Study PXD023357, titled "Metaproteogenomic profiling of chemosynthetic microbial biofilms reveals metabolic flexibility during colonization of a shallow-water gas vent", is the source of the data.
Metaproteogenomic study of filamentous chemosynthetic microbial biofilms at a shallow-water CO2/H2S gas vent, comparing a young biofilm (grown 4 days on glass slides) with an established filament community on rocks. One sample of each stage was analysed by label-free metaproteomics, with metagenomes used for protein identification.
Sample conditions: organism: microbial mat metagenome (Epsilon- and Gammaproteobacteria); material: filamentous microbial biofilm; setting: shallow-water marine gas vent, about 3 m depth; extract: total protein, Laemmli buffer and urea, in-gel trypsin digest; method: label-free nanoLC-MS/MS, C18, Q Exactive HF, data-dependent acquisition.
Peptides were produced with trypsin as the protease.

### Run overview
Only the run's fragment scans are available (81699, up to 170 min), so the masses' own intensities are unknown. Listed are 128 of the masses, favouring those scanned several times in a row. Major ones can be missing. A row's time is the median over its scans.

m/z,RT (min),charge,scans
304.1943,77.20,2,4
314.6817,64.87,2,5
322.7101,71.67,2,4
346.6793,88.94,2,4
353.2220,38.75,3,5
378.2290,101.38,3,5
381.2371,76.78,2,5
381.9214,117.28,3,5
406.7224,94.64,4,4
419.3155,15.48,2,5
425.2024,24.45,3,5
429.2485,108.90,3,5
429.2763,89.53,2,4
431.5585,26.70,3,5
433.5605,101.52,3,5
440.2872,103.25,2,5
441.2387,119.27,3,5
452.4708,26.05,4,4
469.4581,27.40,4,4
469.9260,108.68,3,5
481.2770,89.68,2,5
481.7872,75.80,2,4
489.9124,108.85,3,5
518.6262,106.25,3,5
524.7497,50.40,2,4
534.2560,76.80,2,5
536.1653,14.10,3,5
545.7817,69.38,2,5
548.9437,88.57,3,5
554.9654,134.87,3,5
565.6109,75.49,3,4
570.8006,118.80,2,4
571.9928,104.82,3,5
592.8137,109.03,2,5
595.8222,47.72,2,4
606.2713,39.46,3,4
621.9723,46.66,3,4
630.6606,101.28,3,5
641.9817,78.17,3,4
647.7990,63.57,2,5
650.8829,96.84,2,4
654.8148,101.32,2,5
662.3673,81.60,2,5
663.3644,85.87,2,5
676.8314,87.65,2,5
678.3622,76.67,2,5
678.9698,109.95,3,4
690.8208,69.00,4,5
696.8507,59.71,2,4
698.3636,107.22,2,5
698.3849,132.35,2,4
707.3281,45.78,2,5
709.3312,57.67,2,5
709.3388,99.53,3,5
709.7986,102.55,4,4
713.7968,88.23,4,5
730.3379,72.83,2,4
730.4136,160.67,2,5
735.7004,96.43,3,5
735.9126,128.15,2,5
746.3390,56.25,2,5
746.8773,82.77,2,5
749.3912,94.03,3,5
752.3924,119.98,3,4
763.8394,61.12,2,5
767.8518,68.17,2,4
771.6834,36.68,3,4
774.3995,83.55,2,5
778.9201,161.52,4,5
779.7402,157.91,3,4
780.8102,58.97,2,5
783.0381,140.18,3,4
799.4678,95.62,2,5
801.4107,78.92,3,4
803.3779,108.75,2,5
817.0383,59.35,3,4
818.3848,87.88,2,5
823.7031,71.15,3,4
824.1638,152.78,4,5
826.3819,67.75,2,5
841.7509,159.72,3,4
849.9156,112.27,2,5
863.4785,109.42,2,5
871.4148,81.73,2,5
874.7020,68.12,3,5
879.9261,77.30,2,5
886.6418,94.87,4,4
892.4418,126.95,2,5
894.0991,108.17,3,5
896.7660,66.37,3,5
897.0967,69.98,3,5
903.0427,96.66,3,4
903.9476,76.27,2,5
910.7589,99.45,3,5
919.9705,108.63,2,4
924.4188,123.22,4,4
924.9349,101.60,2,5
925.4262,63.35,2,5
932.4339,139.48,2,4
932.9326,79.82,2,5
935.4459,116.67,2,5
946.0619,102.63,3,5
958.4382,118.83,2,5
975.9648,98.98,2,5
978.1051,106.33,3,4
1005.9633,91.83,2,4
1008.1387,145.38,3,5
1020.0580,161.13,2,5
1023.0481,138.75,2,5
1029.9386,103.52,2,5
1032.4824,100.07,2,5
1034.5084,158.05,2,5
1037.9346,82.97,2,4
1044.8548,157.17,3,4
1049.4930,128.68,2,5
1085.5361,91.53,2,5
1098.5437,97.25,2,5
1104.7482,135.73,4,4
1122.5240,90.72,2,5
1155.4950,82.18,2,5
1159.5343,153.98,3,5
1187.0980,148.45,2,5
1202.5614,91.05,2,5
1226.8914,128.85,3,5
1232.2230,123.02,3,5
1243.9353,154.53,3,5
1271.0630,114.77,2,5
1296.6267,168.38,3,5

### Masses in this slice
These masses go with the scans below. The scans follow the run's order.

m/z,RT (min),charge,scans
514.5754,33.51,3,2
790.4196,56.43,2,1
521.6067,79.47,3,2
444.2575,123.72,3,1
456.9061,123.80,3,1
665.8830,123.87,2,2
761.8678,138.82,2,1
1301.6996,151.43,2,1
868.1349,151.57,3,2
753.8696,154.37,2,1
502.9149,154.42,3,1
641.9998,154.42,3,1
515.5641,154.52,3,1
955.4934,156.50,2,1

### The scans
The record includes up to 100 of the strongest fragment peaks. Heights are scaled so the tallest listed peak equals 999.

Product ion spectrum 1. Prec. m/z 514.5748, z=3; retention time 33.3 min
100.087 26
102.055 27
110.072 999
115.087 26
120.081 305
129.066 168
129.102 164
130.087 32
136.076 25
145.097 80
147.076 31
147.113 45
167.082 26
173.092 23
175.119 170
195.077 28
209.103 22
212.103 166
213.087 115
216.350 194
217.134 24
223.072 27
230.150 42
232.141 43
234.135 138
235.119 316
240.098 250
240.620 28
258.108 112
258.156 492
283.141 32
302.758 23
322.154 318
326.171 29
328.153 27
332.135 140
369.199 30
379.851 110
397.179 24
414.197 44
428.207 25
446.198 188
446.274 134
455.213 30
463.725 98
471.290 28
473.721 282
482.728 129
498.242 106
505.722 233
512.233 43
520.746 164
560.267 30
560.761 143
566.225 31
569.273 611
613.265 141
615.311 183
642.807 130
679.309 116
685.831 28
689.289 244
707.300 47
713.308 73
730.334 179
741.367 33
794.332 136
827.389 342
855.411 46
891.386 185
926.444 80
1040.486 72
Matched peaks:
175.119 → y1
232.141 → y2
369.199 → y3
498.242 → y4
613.265 → y5
741.367 → y6
855.411 → y7
428.207 → y7^2
926.444 → y8
463.725 → y8^2
1040.486 → y9
520.746 → y9^2
569.273 → y10^2
379.851 → y10^3
642.807 → y11^2
258.108 → b2
240.620 → y4-18^2
455.213 → y8-17^2
512.233 → y9-17^2
560.267 → y10-18^2
560.761 → y10-17^2
240.098 → b2-18
102.055 → a1
212.103 → internal PN
283.141 → internal PNA
110.072 → Imm-H
120.081 → Imm-F
Likeliest peptide: EQFPNANKDEHGR
Certainty: 99%

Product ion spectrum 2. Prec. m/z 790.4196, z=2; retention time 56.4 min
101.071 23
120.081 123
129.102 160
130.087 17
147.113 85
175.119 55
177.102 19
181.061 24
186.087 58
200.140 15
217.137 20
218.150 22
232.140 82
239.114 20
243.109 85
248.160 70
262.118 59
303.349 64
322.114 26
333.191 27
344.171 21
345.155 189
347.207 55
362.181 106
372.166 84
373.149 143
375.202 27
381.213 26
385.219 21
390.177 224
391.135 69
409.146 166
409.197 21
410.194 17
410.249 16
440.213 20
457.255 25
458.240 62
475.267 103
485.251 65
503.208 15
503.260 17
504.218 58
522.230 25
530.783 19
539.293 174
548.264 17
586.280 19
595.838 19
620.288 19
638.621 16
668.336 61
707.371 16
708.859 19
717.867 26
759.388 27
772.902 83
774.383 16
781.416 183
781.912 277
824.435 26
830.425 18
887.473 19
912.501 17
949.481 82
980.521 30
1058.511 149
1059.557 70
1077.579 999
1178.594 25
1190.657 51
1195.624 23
Matched peaks:
147.113 → y1
248.160 → y2
385.219 → y3
668.336 → y6
824.435 → y7
980.521 → y9
1077.579 → y10
539.293 → y10^2
1190.657 → y11
595.838 → y11^2
186.087 → b2
243.109 → b3
390.177 → b4
503.260 → b5
912.501 → b9
1195.624 → b12
129.102 → y1-18
130.087 → y1-17
530.783 → y10-17^2
372.166 → b4-18
373.149 → b4-17
485.251 → b5-18
1178.594 → b12-17
708.859 → b14-17^2
101.071 → a1
362.181 → a4
475.267 → a5
781.416 → parent-18^2
781.912 → parent-17^2
239.114 → internal HT
262.118 → internal GGF
375.202 → internal GGFI
410.249 → internal PGVR
522.230 → internal PGEHT
120.081 → Imm-F
Likeliest peptide: QGGFIPGVRPGEHTK
Certainty: 99%

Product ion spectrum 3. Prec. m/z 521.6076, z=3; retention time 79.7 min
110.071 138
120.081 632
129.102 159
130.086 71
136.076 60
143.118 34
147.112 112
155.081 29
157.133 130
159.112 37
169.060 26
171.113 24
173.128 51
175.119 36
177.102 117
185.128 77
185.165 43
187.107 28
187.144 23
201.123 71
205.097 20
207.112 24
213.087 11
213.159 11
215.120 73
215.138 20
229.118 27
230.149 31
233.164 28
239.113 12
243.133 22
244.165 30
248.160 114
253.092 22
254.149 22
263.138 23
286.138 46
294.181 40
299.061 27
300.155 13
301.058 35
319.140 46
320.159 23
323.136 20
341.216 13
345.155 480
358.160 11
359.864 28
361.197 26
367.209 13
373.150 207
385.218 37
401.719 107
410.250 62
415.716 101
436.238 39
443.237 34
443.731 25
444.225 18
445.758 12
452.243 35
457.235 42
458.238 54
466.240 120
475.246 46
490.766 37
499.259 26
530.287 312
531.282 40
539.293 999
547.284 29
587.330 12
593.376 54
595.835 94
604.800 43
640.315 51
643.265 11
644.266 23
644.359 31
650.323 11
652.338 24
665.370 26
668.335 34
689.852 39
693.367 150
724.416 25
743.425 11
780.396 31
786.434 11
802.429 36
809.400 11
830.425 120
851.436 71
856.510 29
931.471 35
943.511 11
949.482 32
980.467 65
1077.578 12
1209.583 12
Compared with scan 2, the neutral mass is about 17.02 Da lighter. Shared peaks include scan 2's y1, y2, y3, y6, y10, y10^2 and y11^2. Shifted by that mass: that scan's b2 to 169.060, b4 to 373.150.
Matched peaks:
147.112 → y1
248.160 → y2
385.218 → y3
668.335 → y6
490.766 → y9^2
1077.578 → y10
539.293 → y10^2
595.835 → y11^2
169.060 → b2
373.150 → b4
129.102 → y1-18
130.086 → y1-17
230.149 → y2-18
367.209 → y3-18
650.323 → y6-18
530.287 → y10-18^2
345.155 → a4
155.081 → internal PG
177.102 → internal GF-28
205.097 → internal GF
239.113 → internal HT
254.149 → internal PGV
410.250 → internal PGVR
110.071 → Imm-H
120.081 → Imm-F
Likeliest peptide: [-17.0265]-QGGFIPGVRPGEHTK
Certainty: 99%

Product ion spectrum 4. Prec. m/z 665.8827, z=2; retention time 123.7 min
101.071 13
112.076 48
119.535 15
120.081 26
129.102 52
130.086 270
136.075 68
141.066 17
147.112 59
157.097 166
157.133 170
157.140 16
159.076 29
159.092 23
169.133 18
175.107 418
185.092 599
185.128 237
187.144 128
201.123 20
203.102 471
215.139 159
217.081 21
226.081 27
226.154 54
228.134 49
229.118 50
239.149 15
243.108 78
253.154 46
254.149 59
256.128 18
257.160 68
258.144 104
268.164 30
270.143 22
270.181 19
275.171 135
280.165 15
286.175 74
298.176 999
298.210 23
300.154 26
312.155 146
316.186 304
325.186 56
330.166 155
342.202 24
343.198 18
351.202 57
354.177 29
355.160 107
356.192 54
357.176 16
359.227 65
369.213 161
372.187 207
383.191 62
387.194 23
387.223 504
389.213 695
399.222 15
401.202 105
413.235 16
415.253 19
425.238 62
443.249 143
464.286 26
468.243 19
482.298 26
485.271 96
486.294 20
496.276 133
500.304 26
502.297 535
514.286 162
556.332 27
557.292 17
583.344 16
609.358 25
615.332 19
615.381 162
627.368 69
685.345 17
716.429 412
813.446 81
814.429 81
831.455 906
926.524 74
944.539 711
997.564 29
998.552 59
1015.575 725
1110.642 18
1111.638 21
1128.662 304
Matched peaks:
147.112 → y1
275.171 → y2
389.213 → y3
502.297 → y4
615.381 → y5
716.429 → y6
831.455 → y7
944.539 → y8
1015.575 → y9
1128.662 → y10
203.102 → b2
316.186 → b3
387.223 → b4
500.304 → b5
615.332 → b6
129.102 → y1-18
130.086 → y1-17
257.160 → y2-18
258.144 → y2-17
372.187 → y3-17
485.271 → y4-17
813.446 → y7-18
814.429 → y7-17
926.524 → y8-18
997.564 → y9-18
998.552 → y9-17
1110.642 → y10-18
1111.638 → y10-17
185.092 → b2-18
298.176 → b3-18
369.213 → b4-18
482.298 → b5-18
175.107 → a2
359.227 → a4
157.133 → internal LA-28
185.128 → internal LA
187.144 → internal TL-28
201.123 → internal ID-28
215.139 → internal TL
217.081 → internal DT
228.134 → internal IN
229.118 → internal ID
243.108 → internal NQ
268.164 → internal TLA-18
286.175 → internal TLA
298.210 → internal LAI
300.154 → internal AID
312.155 → internal IDT-18
330.166 → internal IDT
356.192 → internal INQ
401.202 → internal AIDT
413.235 → internal LAID
443.249 → internal IDTI
101.071 → Imm-Q
Likeliest peptide: TTLAIDTIINQK
Certainty: 80%
Other candidates: TTIAIDTILNQK 15%

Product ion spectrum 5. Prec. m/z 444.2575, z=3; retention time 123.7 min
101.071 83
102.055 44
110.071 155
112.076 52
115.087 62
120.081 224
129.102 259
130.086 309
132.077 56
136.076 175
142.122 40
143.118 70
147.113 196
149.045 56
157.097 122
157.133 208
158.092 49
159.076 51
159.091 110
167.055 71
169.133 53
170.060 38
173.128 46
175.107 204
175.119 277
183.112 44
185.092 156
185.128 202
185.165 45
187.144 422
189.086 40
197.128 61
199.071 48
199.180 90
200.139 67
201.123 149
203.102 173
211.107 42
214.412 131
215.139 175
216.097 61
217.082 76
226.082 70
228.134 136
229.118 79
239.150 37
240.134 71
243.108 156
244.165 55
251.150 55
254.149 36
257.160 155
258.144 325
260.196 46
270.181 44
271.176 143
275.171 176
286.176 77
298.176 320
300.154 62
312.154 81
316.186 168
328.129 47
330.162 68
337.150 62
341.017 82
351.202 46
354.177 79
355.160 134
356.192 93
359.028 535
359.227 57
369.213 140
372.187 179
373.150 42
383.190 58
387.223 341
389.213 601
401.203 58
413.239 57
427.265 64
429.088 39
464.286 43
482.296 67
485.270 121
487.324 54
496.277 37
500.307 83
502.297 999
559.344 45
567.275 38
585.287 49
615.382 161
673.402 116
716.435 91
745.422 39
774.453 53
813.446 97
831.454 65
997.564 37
Matched peaks:
147.113 → y1
275.171 → y2
389.213 → y3
502.297 → y4
615.382 → y5
716.435 → y6
831.454 → y7
203.102 → b2
316.186 → b3
387.223 → b4
500.307 → b5
129.102 → y1-18
130.086 → y1-17
257.160 → y2-18
258.144 → y2-17
372.187 → y3-17
485.270 → y4-17
813.446 → y7-18
997.564 → y9-18
185.092 → b2-18
298.176 → b3-18
369.213 → b4-18
482.296 → b5-18
175.107 → a2
359.227 → a4
157.133 → internal LA-28
185.128 → internal LA
187.144 → internal TL-28
189.086 → internal DT-28
197.128 → internal TL-18
199.071 → internal DT-18
200.139 → internal IN-28
201.123 → internal ID-28
215.139 → internal TL
217.082 → internal DT
228.134 → internal IN
229.118 → internal ID
243.108 → internal NQ
286.176 → internal TLA
300.154 → internal AID
312.154 → internal IDT-18
330.162 → internal IDT
356.192 → internal INQ
401.203 → internal AIDT
413.239 → internal LAID
101.071 → Imm-Q
Likeliest peptide: TTLAIDTIINQK
Certainty: 80%
Other candidates: TTIAIDTILNQK 15%

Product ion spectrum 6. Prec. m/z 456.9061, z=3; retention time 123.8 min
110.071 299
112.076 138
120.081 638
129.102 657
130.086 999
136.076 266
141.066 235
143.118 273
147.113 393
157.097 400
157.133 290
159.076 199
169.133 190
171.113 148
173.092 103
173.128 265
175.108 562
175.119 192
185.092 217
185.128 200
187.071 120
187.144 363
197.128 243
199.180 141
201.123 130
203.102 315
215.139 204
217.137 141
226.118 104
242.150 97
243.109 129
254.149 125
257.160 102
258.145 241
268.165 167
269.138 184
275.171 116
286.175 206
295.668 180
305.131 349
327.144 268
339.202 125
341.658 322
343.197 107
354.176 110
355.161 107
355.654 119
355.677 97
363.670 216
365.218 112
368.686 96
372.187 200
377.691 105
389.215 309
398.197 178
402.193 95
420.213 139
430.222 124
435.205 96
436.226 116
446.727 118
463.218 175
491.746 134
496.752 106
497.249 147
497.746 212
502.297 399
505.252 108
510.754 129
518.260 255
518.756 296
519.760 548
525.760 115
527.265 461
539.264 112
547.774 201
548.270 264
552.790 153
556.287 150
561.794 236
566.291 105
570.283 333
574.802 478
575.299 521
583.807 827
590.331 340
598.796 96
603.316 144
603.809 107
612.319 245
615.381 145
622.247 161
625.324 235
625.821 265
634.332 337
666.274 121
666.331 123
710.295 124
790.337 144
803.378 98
Matched peaks:
147.113 → y1
275.171 → y2
389.215 → y3
502.297 → y4
615.381 → y5
435.205 → y7^2
491.746 → y8^2
527.265 → y9^2
583.807 → y10^2
634.332 → y11^2
203.102 → b2
129.102 → y1-18
130.086 → y1-17
257.160 → y2-18
258.145 → y2-17
372.187 → y3-17
518.260 → y9-18^2
518.756 → y9-17^2
574.802 → y10-18^2
575.299 → y10-17^2
625.324 → y11-18^2
625.821 → y11-17^2
185.092 → b2-18
175.108 → a2
268.165 → internal TLA-18
286.175 → internal TLA
Likeliest peptide: TTLAIDTIINQK with a calcium ion in place of two protons (+37.947 Da); the site is not settled
Certainty: 85%
Other candidates: none of these 15%

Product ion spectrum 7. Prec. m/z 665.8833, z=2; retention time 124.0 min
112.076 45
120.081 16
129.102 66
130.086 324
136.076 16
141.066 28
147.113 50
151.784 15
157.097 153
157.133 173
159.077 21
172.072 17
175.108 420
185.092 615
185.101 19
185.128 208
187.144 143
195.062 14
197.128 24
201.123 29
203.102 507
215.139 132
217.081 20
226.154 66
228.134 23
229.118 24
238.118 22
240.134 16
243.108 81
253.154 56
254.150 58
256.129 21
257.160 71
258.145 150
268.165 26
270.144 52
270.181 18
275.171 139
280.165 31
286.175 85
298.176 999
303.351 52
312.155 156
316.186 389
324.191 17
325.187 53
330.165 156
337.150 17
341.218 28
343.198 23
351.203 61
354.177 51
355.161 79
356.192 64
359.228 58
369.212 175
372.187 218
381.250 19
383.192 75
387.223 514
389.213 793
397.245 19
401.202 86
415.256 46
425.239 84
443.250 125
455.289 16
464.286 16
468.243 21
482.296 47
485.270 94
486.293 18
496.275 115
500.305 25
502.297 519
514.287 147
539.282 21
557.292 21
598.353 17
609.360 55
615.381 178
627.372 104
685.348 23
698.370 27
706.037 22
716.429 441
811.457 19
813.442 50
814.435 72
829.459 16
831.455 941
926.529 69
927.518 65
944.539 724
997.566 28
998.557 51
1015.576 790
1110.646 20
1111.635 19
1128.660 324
Compared with scan 6, this peptide measures about 37.94 Da lighter. Shared peaks include that scan's b2, y1, y2, y3, y4 and y5.
Matched peaks:
147.113 → y1
275.171 → y2
389.213 → y3
502.297 → y4
615.381 → y5
716.429 → y6
831.455 → y7
944.539 → y8
1015.576 → y9
1128.660 → y10
203.102 → b2
316.186 → b3
387.223 → b4
500.305 → b5
829.459 → b8
129.102 → y1-18
130.086 → y1-17
257.160 → y2-18
258.145 → y2-17
372.187 → y3-17
485.270 → y4-17
598.353 → y5-17
813.442 → y7-18
814.435 → y7-17
926.529 → y8-18
927.518 → y8-17
997.566 → y9-18
998.557 → y9-17
1110.646 → y10-18
1111.635 → y10-17
185.092 → b2-18
298.176 → b3-18
369.212 → b4-18
482.296 → b5-18
698.370 → b7-18
811.457 → b8-18
175.108 → a2
359.228 → a4
157.133 → internal LA-28
185.128 → internal LA
187.144 → internal TL-28
197.128 → internal TL-18
201.123 → internal ID-28
215.139 → internal TL
217.081 → internal DT
228.134 → internal IN
229.118 → internal ID
243.108 → internal NQ
268.165 → internal TLA-18
286.175 → internal TLA
312.155 → internal IDT-18
330.165 → internal IDT
341.218 → internal IIN
356.192 → internal INQ
401.202 → internal AIDT
443.250 → internal IDTI
Likeliest peptide: TTLAIDTIINQK
Certainty: 80%
Other candidates: TTIAIDTILNQK 15%

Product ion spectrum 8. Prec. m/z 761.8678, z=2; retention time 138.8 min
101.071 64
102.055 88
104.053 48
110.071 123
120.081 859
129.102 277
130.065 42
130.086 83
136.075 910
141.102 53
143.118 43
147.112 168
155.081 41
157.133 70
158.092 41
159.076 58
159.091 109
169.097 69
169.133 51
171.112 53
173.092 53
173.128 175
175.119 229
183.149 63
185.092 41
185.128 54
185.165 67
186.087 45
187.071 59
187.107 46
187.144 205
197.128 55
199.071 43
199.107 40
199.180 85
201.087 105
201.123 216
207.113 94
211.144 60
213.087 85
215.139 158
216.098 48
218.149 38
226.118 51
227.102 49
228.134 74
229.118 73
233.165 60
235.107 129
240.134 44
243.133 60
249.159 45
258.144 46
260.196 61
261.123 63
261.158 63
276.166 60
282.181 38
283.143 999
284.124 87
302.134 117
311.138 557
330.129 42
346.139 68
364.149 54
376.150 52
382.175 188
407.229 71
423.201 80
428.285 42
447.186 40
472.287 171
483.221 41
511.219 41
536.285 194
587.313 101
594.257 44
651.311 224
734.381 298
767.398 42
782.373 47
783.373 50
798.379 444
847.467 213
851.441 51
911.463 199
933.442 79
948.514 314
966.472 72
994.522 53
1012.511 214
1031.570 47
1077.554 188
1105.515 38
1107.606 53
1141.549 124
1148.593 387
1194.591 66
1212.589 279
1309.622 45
Matched peaks:
175.119 → y1
276.166 → y2
423.201 → y3
536.285 → y4
651.311 → y5
798.379 → y6
911.463 → y7
1012.511 → y8
1141.549 → y9
1212.589 → y10
311.138 → b2
382.175 → b3
511.219 → b4
158.092 → y1-17
472.287 → y4-64
587.313 → y5-64
734.381 → y6-64
847.467 → y7-64
948.514 → y8-64
1077.554 → y9-64
1148.593 → y10-64
594.257 → b5-18
283.143 → a2
483.221 → a4
173.092 → internal AE-28
187.144 → internal TL-28
197.128 → internal TL-18
201.087 → internal AE
201.123 → internal DL-28
207.113 → internal YA-28
215.139 → internal TL
229.118 → internal DL
233.165 → internal LF-28
235.107 → internal YA
261.158 → internal LF
284.124 → internal AET-18
302.134 → internal AET
346.139 → internal YAE-18
364.149 → internal YAE
376.150 → internal DLM[+15.9949]
102.055 → Imm-E
104.053 → Imm-M
120.081 → Imm-F
136.075 → Imm-Y
Likeliest peptide: FYAETLFDLM[+15.9949]TR
Certainty: 99%

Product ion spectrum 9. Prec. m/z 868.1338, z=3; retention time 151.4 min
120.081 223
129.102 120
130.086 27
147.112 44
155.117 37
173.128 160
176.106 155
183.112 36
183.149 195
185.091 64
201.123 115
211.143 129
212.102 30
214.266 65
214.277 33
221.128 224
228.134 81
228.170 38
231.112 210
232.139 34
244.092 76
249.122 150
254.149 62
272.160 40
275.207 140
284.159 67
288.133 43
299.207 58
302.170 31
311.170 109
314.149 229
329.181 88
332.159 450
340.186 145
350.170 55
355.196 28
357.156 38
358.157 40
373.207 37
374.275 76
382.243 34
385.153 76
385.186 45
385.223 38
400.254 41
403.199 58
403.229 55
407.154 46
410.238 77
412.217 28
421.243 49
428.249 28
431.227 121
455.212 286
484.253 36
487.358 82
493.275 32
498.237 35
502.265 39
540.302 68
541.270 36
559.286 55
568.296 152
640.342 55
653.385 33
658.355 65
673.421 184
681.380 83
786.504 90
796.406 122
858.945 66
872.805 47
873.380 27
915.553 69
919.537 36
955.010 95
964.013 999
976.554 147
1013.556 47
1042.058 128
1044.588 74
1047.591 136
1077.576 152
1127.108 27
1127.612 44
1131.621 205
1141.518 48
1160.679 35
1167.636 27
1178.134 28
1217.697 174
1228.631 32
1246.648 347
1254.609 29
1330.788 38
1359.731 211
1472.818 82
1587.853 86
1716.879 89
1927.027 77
Matched peaks:
147.112 → y1
275.207 → y2
374.275 → y3
487.358 → y4
673.421 → y6
786.504 → y7
915.553 → y8
1044.588 → y9
1131.621 → y10
1246.648 → y11
1359.731 → y12
1472.818 → y13
1587.853 → y14
1716.879 → y15
858.945 → y15^2
1927.027 → y17
964.013 → y17^2
1013.556 → y18^2
1042.058 → y19^2
1077.576 → y20^2
1127.108 → y21^2
249.122 → b2
350.170 → b3
1228.631 → b23^2
129.102 → y1-18
130.086 → y1-17
955.010 → y17-18^2
231.112 → b2-18
332.159 → b3-18
431.227 → b4-18
502.265 → b5-18
559.286 → b6-18
658.355 → b7-18
221.128 → a2
173.128 → internal TV-28
183.112 → internal TV-18
183.149 → internal PI-28
201.123 → internal TV
211.143 → internal PI
228.134 → internal VAG
228.170 → internal VK
254.149 → internal GVP
272.160 → internal TVA
284.159 → internal TTV-18
302.170 → internal TTV
329.181 → internal TVAG
340.186 → internal PIE
358.157 → internal IED
373.207 → internal TTVA
455.212 → internal PIED
568.296 → internal PIEDL
681.380 → internal PIEDLL
120.081 → Imm-F
1127.612 → y21^2 M+1
Likeliest peptide: FTTVAGVPIEDLLDSEEIGEIVKK
Certainty: 99%

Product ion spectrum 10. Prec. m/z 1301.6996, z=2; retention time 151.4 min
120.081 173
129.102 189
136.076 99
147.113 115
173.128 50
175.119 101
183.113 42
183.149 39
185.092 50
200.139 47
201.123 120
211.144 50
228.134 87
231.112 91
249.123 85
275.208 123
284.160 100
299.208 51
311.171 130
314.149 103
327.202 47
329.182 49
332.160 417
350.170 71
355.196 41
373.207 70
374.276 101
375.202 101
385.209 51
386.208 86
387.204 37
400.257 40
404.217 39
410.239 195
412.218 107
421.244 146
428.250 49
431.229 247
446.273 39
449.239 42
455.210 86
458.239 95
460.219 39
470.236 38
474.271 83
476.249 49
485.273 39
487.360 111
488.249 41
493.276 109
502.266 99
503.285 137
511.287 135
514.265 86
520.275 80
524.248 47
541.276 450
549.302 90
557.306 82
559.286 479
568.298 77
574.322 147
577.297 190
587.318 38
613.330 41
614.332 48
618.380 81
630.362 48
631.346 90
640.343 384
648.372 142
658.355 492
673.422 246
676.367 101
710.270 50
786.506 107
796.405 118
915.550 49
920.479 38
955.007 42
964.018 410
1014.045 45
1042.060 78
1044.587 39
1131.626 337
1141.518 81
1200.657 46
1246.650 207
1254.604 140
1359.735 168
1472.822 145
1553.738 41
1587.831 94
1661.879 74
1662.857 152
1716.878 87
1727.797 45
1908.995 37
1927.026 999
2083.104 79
Same neutral mass as scan 9, at another charge and at about the same time. Recurring here: scan 9's y11, y12, y13, y14, y15, y17, y17^2 and y19^2.
Matched peaks:
147.113 → y1
275.208 → y2
374.276 → y3
487.360 → y4
673.422 → y6
786.506 → y7
915.550 → y8
1044.587 → y9
1131.626 → y10
1246.650 → y11
1359.735 → y12
1472.822 → y13
1587.831 → y14
1716.878 → y15
1927.026 → y17
964.018 → y17^2
2083.104 → y19
1042.060 → y19^2
249.123 → b2
350.170 → b3
449.239 → b4
520.275 → b5
577.297 → b6
676.367 → b7
129.102 → y1-18
955.007 → y17-18^2
231.112 → b2-18
332.160 → b3-18
431.229 → b4-18
502.266 → b5-18
559.286 → b6-18
658.355 → b7-18
421.244 → a4
549.302 → a6
648.372 → a7
173.128 → internal TV-28
183.113 → internal TV-18
183.149 → internal PI-28
201.123 → internal TV
211.144 → internal PI
228.134 → internal VAG
327.202 → internal VAGV
329.182 → internal TVAG
373.207 → internal TTVA
455.210 → internal PIED
568.298 → internal PIEDL
120.081 → Imm-F
Likeliest peptide: FTTVAGVPIEDLLDSEEIGEIVKK
Certainty: 99%

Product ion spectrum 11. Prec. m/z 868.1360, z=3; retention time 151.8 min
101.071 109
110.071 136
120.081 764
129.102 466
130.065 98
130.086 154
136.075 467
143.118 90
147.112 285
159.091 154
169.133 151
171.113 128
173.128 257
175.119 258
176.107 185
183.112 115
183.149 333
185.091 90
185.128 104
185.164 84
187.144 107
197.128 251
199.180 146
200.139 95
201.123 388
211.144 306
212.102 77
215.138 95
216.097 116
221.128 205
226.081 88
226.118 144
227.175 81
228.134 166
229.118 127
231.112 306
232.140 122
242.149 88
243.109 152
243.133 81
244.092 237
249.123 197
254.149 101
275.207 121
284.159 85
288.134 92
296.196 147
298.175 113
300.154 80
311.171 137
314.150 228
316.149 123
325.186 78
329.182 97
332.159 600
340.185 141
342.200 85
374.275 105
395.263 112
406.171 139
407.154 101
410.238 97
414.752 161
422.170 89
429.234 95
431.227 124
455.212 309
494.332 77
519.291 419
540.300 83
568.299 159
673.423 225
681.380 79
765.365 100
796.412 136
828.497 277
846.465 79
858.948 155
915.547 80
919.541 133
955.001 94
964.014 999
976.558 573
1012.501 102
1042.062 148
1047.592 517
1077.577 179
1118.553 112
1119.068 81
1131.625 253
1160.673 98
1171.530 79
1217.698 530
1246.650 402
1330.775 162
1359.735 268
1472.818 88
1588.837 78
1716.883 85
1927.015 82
The same neutral mass as scan 10, in a different charge state and at about the same time. Recurring here: scan 10's y10, y11, y12, y13, y15, y17, y17^2 and y19^2.
Matched peaks:
147.112 → y1
275.207 → y2
374.275 → y3
673.423 → y6
915.547 → y8
1131.625 → y10
1246.650 → y11
1359.735 → y12
1472.818 → y13
1716.883 → y15
858.948 → y15^2
1927.015 → y17
964.014 → y17^2
1042.062 → y19^2
1077.577 → y20^2
249.123 → b2
129.102 → y1-18
130.086 → y1-17
955.001 → y17-18^2
231.112 → b2-18
332.159 → b3-18
431.227 → b4-18
221.128 → a2
228.134 → internal VAG
254.149 → internal GVP
300.154 → internal EIG
316.149 → internal LDS
325.186 → internal AGVP
329.182 → internal TVAG
340.185 → internal PIE
342.200 → internal DLL
429.234 → internal LLDS
455.212 → internal PIED
568.299 → internal PIEDL
681.380 → internal PIEDLL
120.081 → Imm-F
Likeliest peptide: FTTVAGVPIEDLLDSEEIGEIVKK
Certainty: 99%

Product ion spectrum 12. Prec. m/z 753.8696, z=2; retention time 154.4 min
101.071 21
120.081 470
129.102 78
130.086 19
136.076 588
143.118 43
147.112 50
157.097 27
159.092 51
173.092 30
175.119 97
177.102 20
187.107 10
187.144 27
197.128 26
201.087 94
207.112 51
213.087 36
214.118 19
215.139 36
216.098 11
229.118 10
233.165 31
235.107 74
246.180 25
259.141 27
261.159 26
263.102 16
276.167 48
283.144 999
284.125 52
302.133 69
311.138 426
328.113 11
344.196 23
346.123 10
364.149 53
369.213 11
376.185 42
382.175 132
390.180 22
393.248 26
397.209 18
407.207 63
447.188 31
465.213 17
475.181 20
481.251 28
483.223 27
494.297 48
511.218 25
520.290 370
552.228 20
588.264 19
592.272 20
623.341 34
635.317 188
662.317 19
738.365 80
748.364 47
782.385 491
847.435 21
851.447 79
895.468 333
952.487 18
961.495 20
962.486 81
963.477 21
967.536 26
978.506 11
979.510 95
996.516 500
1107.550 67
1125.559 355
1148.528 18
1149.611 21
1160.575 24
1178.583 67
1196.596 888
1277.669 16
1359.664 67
Compared with scan 8, the neutral mass is about 16.00 Da lighter. The peaks in common include scan 8's b2, b3, b4, y1 and y2. Shifted by that mass: that scan's y3 to 407.207, y4 to 520.290, y5 to 635.317, y6 to 782.385, y7 to 895.468.
Matched peaks:
175.119 → y1
276.167 → y2
407.207 → y3
520.290 → y4
635.317 → y5
782.385 → y6
895.468 → y7
996.516 → y8
1125.559 → y9
1196.596 → y10
1359.664 → y11
311.138 → b2
382.175 → b3
511.218 → b4
259.141 → y2-17
390.180 → y3-17
978.506 → y8-18
1107.550 → y9-18
1178.583 → y10-18
283.144 → a2
483.223 → a4
173.092 → internal AE-28
187.144 → internal TL-28
197.128 → internal TL-18
201.087 → internal AE
207.112 → internal YA-28
215.139 → internal TL
229.118 → internal DL
233.165 → internal LF-28
235.107 → internal YA
261.159 → internal LF
263.102 → internal FD
284.125 → internal AET-18
302.133 → internal AET
364.149 → internal YAE
376.185 → internal LFD
120.081 → Imm-F
136.076 → Imm-Y
Likeliest peptide: FYAETLFDLMTR
Certainty: 99%

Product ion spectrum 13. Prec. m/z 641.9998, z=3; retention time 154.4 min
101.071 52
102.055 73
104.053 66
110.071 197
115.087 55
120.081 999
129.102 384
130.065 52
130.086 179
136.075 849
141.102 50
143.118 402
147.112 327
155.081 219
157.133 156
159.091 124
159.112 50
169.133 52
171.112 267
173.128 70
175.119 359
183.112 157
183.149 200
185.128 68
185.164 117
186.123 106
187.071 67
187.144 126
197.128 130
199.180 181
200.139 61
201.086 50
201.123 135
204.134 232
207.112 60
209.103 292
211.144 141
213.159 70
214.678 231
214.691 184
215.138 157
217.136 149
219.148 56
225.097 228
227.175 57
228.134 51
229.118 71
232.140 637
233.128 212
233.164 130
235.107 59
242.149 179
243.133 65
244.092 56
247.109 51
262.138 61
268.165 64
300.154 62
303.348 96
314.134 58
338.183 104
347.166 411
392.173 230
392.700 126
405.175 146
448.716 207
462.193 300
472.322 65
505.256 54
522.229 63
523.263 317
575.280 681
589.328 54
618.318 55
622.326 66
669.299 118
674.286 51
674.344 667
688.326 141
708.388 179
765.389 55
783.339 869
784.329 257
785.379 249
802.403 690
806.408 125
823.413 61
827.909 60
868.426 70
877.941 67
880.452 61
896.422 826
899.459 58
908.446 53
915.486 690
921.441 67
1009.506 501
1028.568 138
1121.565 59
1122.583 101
Matched peaks: nothing assigned
Likeliest peptide: no reliable match

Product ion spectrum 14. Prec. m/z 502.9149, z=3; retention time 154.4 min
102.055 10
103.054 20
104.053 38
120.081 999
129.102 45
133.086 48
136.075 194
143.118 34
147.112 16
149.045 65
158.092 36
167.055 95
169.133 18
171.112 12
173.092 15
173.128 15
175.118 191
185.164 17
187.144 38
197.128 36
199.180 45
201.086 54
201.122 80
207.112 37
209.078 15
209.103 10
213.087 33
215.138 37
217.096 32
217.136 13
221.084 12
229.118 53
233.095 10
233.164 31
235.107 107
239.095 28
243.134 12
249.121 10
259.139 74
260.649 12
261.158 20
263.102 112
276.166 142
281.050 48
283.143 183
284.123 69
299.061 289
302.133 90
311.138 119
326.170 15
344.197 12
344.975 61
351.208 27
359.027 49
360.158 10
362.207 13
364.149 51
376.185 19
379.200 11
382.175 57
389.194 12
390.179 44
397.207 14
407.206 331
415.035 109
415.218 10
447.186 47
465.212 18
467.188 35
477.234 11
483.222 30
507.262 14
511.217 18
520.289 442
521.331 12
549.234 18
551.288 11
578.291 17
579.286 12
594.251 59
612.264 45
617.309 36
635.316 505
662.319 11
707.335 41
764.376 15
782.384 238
The same neutral mass as scan 12, at another charge and at about the same time. Recurring here: that scan's b3, b4, y1, y2, y3, y4, y5 and y6.
Matched peaks:
175.118 → y1
276.166 → y2
407.206 → y3
520.289 → y4
260.649 → y4^2
635.316 → y5
782.384 → y6
311.138 → b2
382.175 → b3
511.217 → b4
612.264 → b5
158.092 → y1-17
259.139 → y2-17
389.194 → y3-18
390.179 → y3-17
617.309 → y5-18
764.376 → y6-18
594.251 → b5-18
707.335 → b6-18
283.143 → a2
483.222 → a4
173.092 → internal AE-28
187.144 → internal TL-28
197.128 → internal TL-18
201.086 → internal AE
201.122 → internal DL-28
207.112 → internal YA-28
215.138 → internal TL
229.118 → internal DL
233.095 → internal MT
233.164 → internal LF-28
235.107 → internal YA
261.158 → internal LF
263.102 → internal FD
284.123 → internal AET-18
302.133 → internal AET
344.197 → internal TLF-18
360.158 → internal DLM
362.207 → internal TLF
364.149 → internal YAE
376.185 → internal LFD
415.218 → internal AETL
477.234 → internal TLFD
102.055 → Imm-E
104.053 → Imm-M
120.081 → Imm-F
136.075 → Imm-Y
Likeliest peptide: FYAETLFDLMTR
Certainty: 99%

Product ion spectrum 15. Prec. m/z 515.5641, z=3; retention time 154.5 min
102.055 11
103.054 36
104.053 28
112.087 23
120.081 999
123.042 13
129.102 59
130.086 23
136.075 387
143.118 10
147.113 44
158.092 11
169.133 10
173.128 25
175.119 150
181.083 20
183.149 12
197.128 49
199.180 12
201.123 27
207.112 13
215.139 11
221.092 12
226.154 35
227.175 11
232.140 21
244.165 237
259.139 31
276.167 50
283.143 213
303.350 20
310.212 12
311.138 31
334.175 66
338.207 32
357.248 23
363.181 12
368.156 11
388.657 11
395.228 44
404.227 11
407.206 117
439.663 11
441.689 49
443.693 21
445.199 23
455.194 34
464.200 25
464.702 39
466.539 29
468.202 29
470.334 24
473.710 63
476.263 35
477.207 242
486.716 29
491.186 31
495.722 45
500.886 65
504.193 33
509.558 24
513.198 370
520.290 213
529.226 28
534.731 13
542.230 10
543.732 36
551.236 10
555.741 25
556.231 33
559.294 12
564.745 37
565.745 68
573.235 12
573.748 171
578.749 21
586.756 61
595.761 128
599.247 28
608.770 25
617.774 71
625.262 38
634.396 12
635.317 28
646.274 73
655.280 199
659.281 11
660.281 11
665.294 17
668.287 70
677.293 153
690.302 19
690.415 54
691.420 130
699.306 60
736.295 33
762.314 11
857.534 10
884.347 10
Against scan 12, this peptide measures about 37.95 Da heavier. Shared peaks include that scan's b2, y1, y2, y3 and y4.
Matched peaks:
175.119 → y1
276.167 → y2
407.206 → y3
520.290 → y4
617.774 → y10^2
699.306 → y11^2
466.539 → y11^3
311.138 → b2
158.092 → y1-17
259.139 → y2-17
573.748 → y9-17^2
608.770 → y10-18^2
690.302 → y11-18^2
283.143 → a2
509.558 → parent-18^3
197.128 → internal TL-18
215.139 → internal TL
102.055 → Imm-E
104.053 → Imm-M
112.087 → Imm-R-17
120.081 → Imm-F
136.075 → Imm-Y
Likeliest peptide: FYAETLFDLMTR with a calcium ion in place of two protons (+37.947 Da); the site is not settled
Certainty: 90%

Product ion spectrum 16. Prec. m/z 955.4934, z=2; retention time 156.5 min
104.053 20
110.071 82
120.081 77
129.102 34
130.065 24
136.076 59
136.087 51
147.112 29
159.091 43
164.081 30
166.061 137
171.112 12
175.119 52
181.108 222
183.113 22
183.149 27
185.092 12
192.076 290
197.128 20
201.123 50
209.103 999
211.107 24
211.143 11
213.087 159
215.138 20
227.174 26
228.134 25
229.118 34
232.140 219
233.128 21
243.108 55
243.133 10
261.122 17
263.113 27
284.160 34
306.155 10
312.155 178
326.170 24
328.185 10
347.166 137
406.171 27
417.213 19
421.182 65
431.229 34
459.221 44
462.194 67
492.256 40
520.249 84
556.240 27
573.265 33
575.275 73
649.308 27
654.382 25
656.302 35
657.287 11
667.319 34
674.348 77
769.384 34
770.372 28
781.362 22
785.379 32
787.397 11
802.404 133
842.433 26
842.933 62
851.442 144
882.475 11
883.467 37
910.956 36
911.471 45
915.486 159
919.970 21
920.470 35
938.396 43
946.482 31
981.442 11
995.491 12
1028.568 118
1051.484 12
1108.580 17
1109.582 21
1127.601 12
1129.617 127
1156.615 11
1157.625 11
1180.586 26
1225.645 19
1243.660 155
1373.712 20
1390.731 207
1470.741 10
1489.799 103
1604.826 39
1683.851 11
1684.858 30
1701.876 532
Matched peaks:
175.119 → y1
232.140 → y2
347.166 → y3
462.194 → y4
575.275 → y5
674.348 → y6
802.404 → y7
915.486 → y8
1028.568 → y9
1129.617 → y10
1243.660 → y11
1390.731 → y12
1489.799 → y13
1604.826 → y14
1701.876 → y15
851.442 → y15^2
919.970 → y16^2
209.103 → b2
306.155 → b3
421.182 → b4
520.249 → b5
667.319 → b6
781.362 → b7
995.491 → b9
1108.580 → b10
785.379 → y7-17
1225.645 → y11-18
1373.712 → y12-17
1683.851 → y15-18
1684.858 → y15-17
842.433 → y15-18^2
842.933 → y15-17^2
649.308 → b6-18
181.108 → a2
492.256 → a5
946.482 → parent-18^2
185.092 → internal PD-28
197.128 → internal TL-18
201.123 → internal LD-28
213.087 → internal PD
215.138 → internal TL
227.174 → internal LL
228.134 → internal QV
229.118 → internal LD
312.155 → internal PDV
328.185 → internal VLD
459.221 → internal PDVF
573.265 → internal PDVFN
110.071 → Imm-H
120.081 → Imm-F
920.470 → y16^2 M+1
1109.582 → b10 M+1
Likeliest peptide: AHPDVFNTLLQVLDDGR
Certainty: 99%

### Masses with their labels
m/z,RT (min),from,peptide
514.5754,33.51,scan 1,EQFPNANKDEHGR
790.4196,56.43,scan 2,QGGFIPGVRPGEHTK
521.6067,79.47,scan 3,[-17.0265]-QGGFIPGVRPGEHTK
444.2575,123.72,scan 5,TTLAIDTIINQK (I or L uncertain)
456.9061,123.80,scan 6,TTLAIDTIINQK with a calcium ion in place of two protons (+37.947 Da); the site is not settled
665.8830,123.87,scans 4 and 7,TTLAIDTIINQK (I or L uncertain)
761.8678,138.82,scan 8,FYAETLFDLM[+15.9949]TR
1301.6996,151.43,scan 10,FTTVAGVPIEDLLDSEEIGEIVKK
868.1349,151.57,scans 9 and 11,FTTVAGVPIEDLLDSEEIGEIVKK
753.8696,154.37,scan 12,FYAETLFDLMTR
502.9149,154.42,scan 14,FYAETLFDLMTR
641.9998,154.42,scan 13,no label
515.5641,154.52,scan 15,FYAETLFDLMTR with a calcium ion in place of two protons (+37.947 Da) (unlocalised)
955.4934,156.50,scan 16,AHPDVFNTLLQVLDDGR